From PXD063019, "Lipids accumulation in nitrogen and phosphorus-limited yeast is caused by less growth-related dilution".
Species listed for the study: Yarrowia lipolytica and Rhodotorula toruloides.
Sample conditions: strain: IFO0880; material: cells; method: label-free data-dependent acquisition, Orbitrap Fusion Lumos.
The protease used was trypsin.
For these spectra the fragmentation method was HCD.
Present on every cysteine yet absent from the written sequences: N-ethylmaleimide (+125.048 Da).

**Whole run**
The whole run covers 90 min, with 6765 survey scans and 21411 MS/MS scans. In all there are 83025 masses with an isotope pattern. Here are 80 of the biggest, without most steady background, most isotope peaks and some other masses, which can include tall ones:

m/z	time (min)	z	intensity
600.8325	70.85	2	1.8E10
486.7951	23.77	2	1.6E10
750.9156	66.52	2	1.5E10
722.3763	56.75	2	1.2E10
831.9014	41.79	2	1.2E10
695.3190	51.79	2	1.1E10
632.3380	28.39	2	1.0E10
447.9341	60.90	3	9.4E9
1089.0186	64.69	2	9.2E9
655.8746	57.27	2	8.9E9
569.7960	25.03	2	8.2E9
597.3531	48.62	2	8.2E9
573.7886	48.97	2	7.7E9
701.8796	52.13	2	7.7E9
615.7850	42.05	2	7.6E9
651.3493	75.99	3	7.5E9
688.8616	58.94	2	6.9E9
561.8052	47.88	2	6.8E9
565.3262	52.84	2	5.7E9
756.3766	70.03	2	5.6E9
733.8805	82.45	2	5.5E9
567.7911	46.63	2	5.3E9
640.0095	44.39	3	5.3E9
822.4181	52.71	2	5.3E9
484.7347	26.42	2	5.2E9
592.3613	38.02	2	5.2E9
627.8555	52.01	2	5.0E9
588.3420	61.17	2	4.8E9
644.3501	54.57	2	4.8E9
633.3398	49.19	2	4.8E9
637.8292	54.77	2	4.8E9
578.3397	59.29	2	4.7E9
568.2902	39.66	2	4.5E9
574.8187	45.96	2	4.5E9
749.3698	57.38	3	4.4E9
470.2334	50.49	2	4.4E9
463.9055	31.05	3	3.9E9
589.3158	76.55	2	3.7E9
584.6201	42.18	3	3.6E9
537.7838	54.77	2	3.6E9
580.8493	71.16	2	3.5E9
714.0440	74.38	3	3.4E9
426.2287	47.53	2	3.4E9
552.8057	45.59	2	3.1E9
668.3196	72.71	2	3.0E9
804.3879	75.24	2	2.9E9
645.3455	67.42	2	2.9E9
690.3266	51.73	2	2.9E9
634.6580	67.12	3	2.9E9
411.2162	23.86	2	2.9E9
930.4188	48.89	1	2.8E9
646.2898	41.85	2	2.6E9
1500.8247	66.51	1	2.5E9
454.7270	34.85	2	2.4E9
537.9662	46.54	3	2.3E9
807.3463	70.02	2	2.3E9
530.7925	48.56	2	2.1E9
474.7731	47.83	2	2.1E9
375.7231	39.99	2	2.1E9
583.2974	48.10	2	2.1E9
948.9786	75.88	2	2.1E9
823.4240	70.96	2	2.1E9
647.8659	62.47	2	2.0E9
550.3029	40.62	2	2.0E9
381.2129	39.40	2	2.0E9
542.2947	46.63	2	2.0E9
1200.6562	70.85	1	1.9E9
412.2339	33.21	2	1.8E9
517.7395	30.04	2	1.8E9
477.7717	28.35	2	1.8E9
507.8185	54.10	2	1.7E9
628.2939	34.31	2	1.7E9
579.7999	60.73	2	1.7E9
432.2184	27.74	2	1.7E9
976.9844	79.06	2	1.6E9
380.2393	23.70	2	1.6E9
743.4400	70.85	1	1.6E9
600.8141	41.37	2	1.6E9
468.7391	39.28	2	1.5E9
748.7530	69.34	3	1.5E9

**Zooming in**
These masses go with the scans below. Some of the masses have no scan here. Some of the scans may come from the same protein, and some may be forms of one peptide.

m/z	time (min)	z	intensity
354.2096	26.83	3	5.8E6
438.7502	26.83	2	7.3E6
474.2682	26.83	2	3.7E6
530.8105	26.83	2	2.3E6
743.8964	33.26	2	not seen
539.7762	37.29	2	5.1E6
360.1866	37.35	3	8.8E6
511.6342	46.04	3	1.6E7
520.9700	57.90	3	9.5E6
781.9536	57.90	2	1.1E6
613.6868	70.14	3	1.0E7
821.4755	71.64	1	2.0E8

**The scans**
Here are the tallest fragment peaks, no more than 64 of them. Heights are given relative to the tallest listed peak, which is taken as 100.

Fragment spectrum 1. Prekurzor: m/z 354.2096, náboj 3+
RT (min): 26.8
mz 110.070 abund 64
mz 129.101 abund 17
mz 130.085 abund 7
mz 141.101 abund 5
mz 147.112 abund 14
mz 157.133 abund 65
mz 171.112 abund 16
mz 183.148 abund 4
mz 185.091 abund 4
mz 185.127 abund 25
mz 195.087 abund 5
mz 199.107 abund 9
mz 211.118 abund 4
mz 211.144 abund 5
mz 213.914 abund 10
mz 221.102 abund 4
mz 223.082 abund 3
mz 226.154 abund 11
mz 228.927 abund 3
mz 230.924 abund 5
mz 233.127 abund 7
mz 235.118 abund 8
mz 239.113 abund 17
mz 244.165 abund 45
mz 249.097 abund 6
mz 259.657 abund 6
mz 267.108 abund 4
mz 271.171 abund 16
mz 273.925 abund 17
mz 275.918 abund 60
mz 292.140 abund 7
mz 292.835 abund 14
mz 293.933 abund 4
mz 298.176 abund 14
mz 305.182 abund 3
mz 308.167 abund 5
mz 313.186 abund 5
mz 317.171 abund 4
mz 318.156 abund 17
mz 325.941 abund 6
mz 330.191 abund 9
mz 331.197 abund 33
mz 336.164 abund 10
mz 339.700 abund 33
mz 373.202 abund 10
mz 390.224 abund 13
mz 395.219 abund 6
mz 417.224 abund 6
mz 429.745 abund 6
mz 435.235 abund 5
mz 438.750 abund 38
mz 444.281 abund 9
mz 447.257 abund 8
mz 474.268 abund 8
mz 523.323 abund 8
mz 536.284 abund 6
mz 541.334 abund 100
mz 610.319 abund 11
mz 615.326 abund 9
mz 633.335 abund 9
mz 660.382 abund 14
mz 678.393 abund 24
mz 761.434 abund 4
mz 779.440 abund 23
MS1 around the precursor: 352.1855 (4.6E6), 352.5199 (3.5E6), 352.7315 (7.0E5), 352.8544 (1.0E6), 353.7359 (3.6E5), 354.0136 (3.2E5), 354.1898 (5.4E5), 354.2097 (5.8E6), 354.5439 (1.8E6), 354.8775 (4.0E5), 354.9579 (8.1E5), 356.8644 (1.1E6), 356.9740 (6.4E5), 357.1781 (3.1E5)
Sequence: LAPTHPLSPK
Match confidence: secure
Peak labels:
mz,ion
147.112,y1
244.165,y2
331.197,y3
444.281,y4
541.334,y5
271.171,y5²⁺
678.393,y6
339.700,y6²⁺
779.440,y7
390.224,y7²⁺
438.750,y8²⁺
292.835,y8³⁺
474.268,y9²⁺
185.127,b2
129.101,y1-H2O
130.085,y1-NH3
226.154,y2-H2O
313.186,y3-H2O
523.323,y5-H2O
660.382,y6-H2O
761.434,y7-H2O
429.745,y8-H2O²⁺
157.133,a2
171.112,int PT-CO
183.148,int PL-CO
185.091,int SP
199.107,int PT
211.118,int TH-CO
211.144,int PL
221.102,int TH-H2O
235.118,int HP
239.113,int TH
298.176,int PLS
318.156,int PTH-H2O
336.164,int PTH
435.235,int HPLS
633.335,int PTHPLS
110.070,immonium H

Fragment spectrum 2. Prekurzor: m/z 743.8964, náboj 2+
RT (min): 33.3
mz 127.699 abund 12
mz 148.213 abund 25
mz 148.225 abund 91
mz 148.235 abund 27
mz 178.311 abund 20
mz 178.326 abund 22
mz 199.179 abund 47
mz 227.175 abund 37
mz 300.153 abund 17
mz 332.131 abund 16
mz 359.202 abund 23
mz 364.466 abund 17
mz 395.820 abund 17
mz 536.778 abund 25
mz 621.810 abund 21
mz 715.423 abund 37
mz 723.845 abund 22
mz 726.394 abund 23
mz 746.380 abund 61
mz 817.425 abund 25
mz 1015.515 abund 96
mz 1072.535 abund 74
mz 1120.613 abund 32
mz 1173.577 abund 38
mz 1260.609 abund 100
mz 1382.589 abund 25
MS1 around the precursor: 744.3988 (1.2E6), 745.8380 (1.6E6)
Sequence: ILSTGPTATASGAPSR
Match confidence: probable
Peak labels:
mz,ion
359.202,y3
746.380,y8
817.425,y9
1015.515,y11
1072.535,y12
536.778,y12²⁺
1173.577,y13
1260.609,y14
227.175,b2
621.810,y14-H2O²⁺
199.179,a2

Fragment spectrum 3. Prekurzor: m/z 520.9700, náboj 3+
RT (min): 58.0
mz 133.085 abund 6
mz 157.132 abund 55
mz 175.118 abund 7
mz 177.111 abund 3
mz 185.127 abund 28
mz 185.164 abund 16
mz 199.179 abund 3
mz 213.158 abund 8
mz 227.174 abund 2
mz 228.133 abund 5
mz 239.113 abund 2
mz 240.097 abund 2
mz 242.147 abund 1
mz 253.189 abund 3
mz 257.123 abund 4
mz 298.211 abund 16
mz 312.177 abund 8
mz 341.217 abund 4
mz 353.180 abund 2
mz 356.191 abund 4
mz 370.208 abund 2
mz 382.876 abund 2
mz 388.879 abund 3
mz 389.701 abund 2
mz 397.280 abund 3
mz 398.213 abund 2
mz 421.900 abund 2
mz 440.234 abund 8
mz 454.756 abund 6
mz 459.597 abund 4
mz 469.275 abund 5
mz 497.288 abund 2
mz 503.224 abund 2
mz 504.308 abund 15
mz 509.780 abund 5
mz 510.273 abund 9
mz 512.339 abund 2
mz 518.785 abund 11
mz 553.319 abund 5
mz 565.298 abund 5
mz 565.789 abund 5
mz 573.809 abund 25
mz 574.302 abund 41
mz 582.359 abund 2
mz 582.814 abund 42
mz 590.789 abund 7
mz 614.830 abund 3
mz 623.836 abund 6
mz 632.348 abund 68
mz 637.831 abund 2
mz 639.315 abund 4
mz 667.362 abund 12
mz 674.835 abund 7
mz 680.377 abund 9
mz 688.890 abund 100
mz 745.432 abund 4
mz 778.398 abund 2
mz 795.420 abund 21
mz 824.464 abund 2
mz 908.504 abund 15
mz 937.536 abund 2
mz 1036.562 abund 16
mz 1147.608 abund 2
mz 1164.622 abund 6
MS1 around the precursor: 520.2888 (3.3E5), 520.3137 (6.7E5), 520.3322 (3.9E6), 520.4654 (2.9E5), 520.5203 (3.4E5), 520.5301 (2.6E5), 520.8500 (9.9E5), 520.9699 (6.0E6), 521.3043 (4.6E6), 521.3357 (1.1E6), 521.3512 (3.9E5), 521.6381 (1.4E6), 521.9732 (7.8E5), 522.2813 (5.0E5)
Sequence: ALLVQQIQNLQHR
Match confidence: secure
Peak labels:
mz,ion
175.118,y1
312.177,y2
440.234,y3
553.319,y4
667.362,y5
795.420,y6
398.213,y6²⁺
908.504,y7
454.756,y7²⁺
1036.562,y8
518.785,y8²⁺
1164.622,y9
582.814,y9²⁺
632.348,y10²⁺
421.900,y10³⁺
688.890,y11²⁺
459.597,y11³⁺
745.432,y12²⁺
497.288,y12³⁺
185.127,b2
298.211,b3
397.280,b4
778.398,y6-NH3
389.701,y6-NH3²⁺
510.273,y8-NH3²⁺
574.302,y9-NH3²⁺
623.836,y10-NH3²⁺
680.377,y11-NH3²⁺
157.132,a2
185.164,int LV-CO
199.179,int LL-CO
213.158,int LV
227.174,int LL
228.133,int VQ
242.147,int QI
257.123,int QQ
341.217,int LVQ
356.191,int VQQ
370.208,int QQI
469.275,int LVQQ

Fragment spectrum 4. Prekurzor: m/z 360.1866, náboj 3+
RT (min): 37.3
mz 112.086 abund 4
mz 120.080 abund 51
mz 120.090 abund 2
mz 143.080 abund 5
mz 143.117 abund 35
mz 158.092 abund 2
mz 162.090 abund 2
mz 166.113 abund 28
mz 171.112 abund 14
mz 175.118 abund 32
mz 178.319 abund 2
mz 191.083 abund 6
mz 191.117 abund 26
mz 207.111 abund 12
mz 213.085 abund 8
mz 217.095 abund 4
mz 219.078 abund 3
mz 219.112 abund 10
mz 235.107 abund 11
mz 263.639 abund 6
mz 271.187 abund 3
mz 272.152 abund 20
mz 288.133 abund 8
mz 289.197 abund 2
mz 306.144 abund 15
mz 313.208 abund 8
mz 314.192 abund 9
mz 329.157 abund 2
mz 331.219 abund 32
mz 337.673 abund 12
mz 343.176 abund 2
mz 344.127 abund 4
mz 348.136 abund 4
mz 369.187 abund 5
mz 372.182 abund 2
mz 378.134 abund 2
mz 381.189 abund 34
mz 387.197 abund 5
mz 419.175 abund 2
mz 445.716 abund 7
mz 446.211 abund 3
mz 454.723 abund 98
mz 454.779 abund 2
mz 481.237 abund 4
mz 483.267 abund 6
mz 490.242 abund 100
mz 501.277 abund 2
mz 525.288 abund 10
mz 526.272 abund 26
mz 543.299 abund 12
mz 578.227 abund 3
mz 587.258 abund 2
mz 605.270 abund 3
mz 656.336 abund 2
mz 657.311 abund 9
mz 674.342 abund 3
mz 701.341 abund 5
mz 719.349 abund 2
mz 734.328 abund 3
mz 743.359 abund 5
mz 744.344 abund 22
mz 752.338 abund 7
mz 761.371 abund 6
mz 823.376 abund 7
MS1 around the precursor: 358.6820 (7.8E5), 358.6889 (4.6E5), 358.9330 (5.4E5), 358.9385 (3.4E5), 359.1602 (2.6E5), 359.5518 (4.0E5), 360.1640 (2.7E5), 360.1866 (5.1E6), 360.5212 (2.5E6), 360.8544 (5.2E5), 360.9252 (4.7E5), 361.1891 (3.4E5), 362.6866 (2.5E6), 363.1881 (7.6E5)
Sequence: VAFSMPDRR
Match confidence: secure
Peak labels:
mz,ion
175.118,y1
331.219,y2
166.113,y2²⁺
543.299,y4
272.152,y4²⁺
674.342,y5
337.673,y5²⁺
761.371,y6
381.189,y6²⁺
454.723,y7²⁺
490.242,y8²⁺
171.112,b2
158.092,y1-NH3
313.208,y2-H2O
314.192,y2-NH3
525.288,y4-H2O
526.272,y4-NH3
263.639,y4-NH3²⁺
657.311,y5-NH3
329.157,y5-NH3²⁺
743.359,y6-H2O
744.344,y6-NH3
372.182,y6-H2O²⁺
445.716,y7-H2O²⁺
446.211,y7-NH3²⁺
481.237,y8-H2O²⁺
387.197,b4-H2O
143.117,a2
191.083,int SM-CO
191.117,int AF-CO
207.111,int FS-CO
213.085,int PD
217.095,int FS-H2O
219.078,int SM
219.112,int AF
235.107,int FS
288.133,int AFS-H2O
306.144,int AFS
344.127,int MPD
369.187,int PDR
112.086,immonium R-NH3
120.080,immonium F

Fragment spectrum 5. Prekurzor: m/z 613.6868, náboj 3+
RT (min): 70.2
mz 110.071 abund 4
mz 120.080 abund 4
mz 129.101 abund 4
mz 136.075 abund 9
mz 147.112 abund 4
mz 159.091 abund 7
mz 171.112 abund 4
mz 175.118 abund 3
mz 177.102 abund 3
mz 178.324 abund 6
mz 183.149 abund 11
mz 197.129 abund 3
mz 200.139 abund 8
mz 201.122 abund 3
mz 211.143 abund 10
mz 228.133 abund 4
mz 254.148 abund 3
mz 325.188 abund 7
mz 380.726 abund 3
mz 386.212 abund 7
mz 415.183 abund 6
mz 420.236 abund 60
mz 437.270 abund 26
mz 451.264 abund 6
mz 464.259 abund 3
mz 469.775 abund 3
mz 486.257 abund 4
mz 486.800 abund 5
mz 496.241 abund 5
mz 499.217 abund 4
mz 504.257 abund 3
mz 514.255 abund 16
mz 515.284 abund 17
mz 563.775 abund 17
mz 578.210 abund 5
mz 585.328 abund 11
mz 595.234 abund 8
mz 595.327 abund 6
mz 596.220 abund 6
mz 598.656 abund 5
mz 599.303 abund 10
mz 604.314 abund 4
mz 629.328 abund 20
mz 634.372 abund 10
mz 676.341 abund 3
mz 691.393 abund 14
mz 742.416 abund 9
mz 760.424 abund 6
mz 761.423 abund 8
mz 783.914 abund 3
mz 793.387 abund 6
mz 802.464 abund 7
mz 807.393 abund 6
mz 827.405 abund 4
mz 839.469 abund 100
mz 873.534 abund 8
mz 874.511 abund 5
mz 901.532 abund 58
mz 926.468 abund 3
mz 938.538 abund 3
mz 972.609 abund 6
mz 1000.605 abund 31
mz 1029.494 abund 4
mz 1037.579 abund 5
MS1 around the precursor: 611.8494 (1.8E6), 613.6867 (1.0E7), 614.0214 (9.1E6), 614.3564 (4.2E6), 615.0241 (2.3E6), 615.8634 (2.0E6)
Sequence: VNIHGLGPLVPLNPAAEK
Match confidence: secure
Peak labels:
mz,ion
147.112,y1
515.284,y5
629.328,y6
742.416,y7
839.469,y8
420.236,y8²⁺
938.538,y9
469.775,y9²⁺
464.259,b4
634.372,b6
691.393,b7
901.532,b9
451.264,b9²⁺
1000.605,b10
129.101,y1-H2O
504.257,b5-NH3
386.212,b8-NH3²⁺
873.534,a9
972.609,a10
171.112,int GL
183.149,int PL-CO
197.129,int VP
211.143,int PL
325.188,int PLN
110.071,immonium H

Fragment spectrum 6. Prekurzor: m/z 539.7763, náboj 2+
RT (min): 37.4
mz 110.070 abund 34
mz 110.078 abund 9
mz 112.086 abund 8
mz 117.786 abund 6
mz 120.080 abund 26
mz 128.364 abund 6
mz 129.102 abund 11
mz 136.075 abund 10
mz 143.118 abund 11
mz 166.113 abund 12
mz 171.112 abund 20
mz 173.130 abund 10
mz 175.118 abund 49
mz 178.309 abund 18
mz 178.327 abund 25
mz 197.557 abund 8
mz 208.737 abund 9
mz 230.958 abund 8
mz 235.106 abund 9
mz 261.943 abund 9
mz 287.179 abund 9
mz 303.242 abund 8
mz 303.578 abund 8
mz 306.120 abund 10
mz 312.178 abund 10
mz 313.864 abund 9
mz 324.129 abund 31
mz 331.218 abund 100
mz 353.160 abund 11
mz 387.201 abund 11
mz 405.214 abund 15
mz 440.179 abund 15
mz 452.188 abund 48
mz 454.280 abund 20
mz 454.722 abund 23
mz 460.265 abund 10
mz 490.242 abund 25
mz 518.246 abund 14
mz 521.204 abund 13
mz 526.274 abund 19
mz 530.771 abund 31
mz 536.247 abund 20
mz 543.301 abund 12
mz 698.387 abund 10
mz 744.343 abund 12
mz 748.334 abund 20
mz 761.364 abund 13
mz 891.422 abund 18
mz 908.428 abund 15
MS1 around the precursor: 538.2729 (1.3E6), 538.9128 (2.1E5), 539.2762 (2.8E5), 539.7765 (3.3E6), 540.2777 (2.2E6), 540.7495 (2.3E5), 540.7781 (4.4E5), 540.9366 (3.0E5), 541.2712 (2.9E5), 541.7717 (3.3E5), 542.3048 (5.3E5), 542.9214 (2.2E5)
The same neutral mass as scan 4, in a different charge state and at about the same time. The peaks in common include that scan's b2, y1, y2, y4, y6, y7²⁺ and y8²⁺.
Sequence: VAFSMPDRR
Match confidence: secure
Peak labels:
mz,ion
175.118,y1
331.218,y2
543.301,y4
761.364,y6
908.428,y7
454.722,y7²⁺
490.242,y8²⁺
171.112,b2
405.214,b4
536.247,b5
748.334,b7
526.274,y4-NH3
744.343,y6-NH3
891.422,y7-NH3
387.201,b4-H2O
518.246,b5-H2O
143.118,a2
530.771,p-H2O²⁺
235.106,int FS
112.086,immonium R-NH3
120.080,immonium F

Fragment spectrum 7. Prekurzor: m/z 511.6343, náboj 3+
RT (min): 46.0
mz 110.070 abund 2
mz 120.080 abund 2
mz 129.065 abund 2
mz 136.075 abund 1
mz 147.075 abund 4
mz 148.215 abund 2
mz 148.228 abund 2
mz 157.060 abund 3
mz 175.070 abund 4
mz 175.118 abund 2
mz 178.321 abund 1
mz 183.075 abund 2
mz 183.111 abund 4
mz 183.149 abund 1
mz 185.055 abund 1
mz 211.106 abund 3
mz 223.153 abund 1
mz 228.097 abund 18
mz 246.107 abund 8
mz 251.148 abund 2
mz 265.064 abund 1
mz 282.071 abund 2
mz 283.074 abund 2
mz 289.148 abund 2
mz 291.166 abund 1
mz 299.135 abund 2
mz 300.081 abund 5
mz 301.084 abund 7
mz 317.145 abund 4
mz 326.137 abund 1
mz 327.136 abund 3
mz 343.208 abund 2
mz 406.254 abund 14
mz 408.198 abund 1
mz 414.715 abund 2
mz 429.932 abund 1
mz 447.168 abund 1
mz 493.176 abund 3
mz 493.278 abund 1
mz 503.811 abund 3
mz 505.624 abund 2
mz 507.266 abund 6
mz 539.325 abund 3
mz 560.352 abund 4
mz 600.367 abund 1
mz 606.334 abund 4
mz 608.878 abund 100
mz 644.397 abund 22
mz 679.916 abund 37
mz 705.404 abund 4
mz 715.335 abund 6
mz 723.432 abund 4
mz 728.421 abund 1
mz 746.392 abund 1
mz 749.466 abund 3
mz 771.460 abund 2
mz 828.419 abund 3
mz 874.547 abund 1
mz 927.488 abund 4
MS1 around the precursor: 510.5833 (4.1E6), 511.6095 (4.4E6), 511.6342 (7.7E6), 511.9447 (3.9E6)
Sequence: SSAAPITRPLPVPAR
Match confidence: secure
Peak labels:
mz,ion
175.118,y1
343.208,y3
539.325,y5
749.466,y7
503.811,y9²⁺
560.352,y10²⁺
608.878,y11²⁺
644.397,y12²⁺
429.932,y12³⁺
679.916,y13²⁺
723.432,y14²⁺
175.070,b2
246.107,b3
317.145,b4
600.367,y11-NH3²⁺
157.060,b2-H2O
228.097,b3-H2O
299.135,b4-H2O
147.075,a2
289.148,a4

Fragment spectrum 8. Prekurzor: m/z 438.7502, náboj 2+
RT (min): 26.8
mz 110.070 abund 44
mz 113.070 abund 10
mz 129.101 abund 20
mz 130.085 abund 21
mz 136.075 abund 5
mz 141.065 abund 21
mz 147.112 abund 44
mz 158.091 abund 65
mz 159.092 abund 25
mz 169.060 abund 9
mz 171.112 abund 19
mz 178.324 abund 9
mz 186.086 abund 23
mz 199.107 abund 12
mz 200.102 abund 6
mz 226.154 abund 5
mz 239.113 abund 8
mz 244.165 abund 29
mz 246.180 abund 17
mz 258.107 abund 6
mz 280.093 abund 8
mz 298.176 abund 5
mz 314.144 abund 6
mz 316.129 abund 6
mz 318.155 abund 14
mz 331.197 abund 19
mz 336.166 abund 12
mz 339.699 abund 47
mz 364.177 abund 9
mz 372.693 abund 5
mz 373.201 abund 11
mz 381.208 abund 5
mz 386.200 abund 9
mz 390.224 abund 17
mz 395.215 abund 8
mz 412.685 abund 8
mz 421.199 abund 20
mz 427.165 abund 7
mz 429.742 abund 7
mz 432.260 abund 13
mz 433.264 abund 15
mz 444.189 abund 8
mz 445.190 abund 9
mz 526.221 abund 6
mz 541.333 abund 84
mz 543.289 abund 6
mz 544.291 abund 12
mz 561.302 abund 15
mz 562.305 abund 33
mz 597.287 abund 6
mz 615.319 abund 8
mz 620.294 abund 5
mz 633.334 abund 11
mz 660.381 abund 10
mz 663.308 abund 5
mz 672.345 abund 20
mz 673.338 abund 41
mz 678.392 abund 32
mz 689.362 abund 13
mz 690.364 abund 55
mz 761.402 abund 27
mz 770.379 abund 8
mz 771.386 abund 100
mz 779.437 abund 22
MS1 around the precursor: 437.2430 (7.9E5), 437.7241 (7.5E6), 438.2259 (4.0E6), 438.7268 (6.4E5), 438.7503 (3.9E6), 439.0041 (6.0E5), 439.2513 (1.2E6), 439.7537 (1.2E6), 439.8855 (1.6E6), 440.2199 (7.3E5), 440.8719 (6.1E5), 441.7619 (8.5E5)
Relative to scan 1, the neutral mass is about 184.12 Da lighter. The two peak together, so the shorter may have broken off the longer in the ion source. The peaks in common include scan 1's y1, y2, y3, y5, y6, y6²⁺, y7 and y7²⁺.
Sequence: PTHPLSPK
Match confidence: secure
Peak labels:
mz,ion
147.112,y1
244.165,y2
331.197,y3
541.333,y5
678.392,y6
339.699,y6²⁺
779.437,y7
390.224,y7²⁺
199.107,b2
336.166,b3
633.334,b6
129.101,y1-H2O
130.085,y1-NH3
226.154,y2-H2O
660.381,y6-H2O
318.155,b3-H2O
615.319,b6-H2O
171.112,a2
429.742,p-H2O²⁺
298.176,int PLS
110.070,immonium H

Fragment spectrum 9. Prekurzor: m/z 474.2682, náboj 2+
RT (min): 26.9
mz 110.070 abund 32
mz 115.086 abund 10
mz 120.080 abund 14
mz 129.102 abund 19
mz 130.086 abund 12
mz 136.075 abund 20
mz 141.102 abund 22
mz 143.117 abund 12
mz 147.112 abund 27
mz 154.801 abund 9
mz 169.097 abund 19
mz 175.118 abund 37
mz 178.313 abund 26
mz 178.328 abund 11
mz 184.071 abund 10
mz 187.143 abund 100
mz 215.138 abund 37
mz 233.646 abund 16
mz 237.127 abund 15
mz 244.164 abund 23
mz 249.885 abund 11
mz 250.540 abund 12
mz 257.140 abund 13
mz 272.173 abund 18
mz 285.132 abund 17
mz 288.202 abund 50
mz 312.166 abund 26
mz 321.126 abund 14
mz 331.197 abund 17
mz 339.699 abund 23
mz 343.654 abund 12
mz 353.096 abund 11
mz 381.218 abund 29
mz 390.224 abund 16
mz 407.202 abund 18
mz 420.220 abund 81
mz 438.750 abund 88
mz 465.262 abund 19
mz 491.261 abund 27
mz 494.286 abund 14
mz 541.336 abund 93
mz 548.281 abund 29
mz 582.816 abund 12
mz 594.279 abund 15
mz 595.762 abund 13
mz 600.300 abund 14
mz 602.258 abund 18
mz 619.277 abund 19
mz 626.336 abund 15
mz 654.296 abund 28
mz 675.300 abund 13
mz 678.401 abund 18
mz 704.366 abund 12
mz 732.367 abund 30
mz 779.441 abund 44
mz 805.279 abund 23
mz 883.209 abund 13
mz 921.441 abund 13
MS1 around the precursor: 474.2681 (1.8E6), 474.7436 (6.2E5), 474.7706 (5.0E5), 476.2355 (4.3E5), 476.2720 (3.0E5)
Relative to scan 8, the neutral mass is about 71.04 Da heavier. The two peak together, so the shorter may have broken off the longer in the ion source. Shared peaks include scan 8's y1, y2, y3, y5, y6, y6²⁺, y7 and y7²⁺. Moved by the same mass: that scan's b3 to 407.202 (b4 here), b6 to 704.366 (b7 here).
Sequence: APTHPLSPK
Match confidence: secure
Peak labels:
mz,ion
147.112,y1
244.164,y2
331.197,y3
541.336,y5
678.401,y6
339.699,y6²⁺
779.441,y7
390.224,y7²⁺
438.750,y8²⁺
169.097,b2
407.202,b4
704.366,b7
129.102,y1-H2O
130.086,y1-NH3
381.218,y7-H2O²⁺
141.102,a2
465.262,p-H2O²⁺
110.070,immonium H

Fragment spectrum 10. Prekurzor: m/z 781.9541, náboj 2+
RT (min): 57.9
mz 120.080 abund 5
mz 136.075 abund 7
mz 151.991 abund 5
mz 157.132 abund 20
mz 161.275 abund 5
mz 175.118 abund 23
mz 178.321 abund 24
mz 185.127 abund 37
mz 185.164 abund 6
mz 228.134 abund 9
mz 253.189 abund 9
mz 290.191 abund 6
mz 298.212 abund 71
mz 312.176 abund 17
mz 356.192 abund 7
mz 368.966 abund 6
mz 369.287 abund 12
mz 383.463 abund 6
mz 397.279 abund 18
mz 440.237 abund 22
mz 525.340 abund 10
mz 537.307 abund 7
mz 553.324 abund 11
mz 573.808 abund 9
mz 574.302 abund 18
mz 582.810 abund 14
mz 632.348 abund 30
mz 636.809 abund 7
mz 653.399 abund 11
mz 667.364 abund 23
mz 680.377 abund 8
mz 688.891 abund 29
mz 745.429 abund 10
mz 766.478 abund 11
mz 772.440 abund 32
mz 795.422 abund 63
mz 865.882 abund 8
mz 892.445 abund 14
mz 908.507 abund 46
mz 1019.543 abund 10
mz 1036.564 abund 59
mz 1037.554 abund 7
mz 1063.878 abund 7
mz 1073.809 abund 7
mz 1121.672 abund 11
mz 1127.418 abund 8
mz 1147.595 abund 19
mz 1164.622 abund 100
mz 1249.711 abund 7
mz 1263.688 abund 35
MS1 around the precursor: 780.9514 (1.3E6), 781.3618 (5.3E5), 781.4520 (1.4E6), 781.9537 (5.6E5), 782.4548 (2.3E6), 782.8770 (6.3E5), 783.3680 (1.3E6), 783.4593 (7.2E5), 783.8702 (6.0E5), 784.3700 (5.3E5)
Sequence: ALLVQQIQNLQHR with an M+2 precursor
Match confidence: secure
Peak labels:
mz,ion
175.118,y1
312.176,y2
440.237,y3
553.324,y4
667.364,y5
795.422,y6
908.507,y7
1036.564,y8
1164.622,y9
582.810,y9²⁺
1263.688,y10
632.348,y10²⁺
688.891,y11²⁺
745.429,y12²⁺
185.127,b2
298.212,b3
397.279,b4
525.340,b5
653.399,b6
766.478,b7
1121.672,b10
1249.711,b11
1019.543,y8-NH3
1147.595,y9-NH3
574.302,y9-NH3²⁺
680.377,y11-NH3²⁺
157.132,a2
369.287,a4
772.440,p-NH3²⁺
228.134,int VQ
356.192,int VQQ

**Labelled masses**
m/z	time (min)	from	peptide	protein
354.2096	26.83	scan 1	LAPTHPLSPK	RHTO0S07e05446g1_1 (A0A061B097)
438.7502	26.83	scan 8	PTHPLSPK	RHTO0S07e05446g1_1 (A0A061B097)
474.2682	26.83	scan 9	APTHPLSPK	RHTO0S07e05446g1_1 (A0A061B097)
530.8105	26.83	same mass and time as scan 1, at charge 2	LAPTHPLSPK	RHTO0S07e05446g1_1 (A0A061B097)
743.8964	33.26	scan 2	ILSTGPTATASGAPSR	Stress-activated map kinase interacting protein 1 (SIN1)-domain containing protein (A0A0K3CLE5)
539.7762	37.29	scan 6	VAFSMPDRR	WD40-repeat-containing domain protein (A0A2T0ABP8)
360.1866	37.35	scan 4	VAFSMPDRR	WD40-repeat-containing domain protein (A0A2T0ABP8)
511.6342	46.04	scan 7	SSAAPITRPLPVPAR	WD40-repeat-containing domain protein (A0A2T0ABP8)
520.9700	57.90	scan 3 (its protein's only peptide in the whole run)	ALLVQQIQNLQHR	Pseudouridine synthase (A0A2T0ABM9) (rests on one peptide)
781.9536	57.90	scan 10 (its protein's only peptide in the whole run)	ALLVQQIQNLQHR with an M+2 precursor	Pseudouridine synthase (A0A2T0ABM9) (rests on one peptide)
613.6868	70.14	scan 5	VNIHGLGPLVPLNPAAEK	Stress-activated map kinase interacting protein 1 (SIN1)-domain containing protein (A0A0K3CLE5)
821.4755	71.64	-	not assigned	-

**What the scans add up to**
- Scans 1, 8 and 9: 3 peptides of RHTO0S07e05446g1_1 (RHTO0S_07e05446g, A0A061B097). These scans cover residues 239-248 of its 509 residues.
- Scans 2 and 5: 2 peptides of Stress-activated map kinase interacting protein 1 (SIN1)-domain containing protein (FGENESH: predicted gene_10.220, A0A0K3CLE5). These scans cover residues 384-401 and 645-660 of its 953 residues.
- Scans 4, 6 and 7: 2 peptides of WD40-repeat-containing domain protein (AAT19DRAFT_14438, A0A2T0ABP8). These scans cover residues 533-541 and 752-766 of its 949 residues.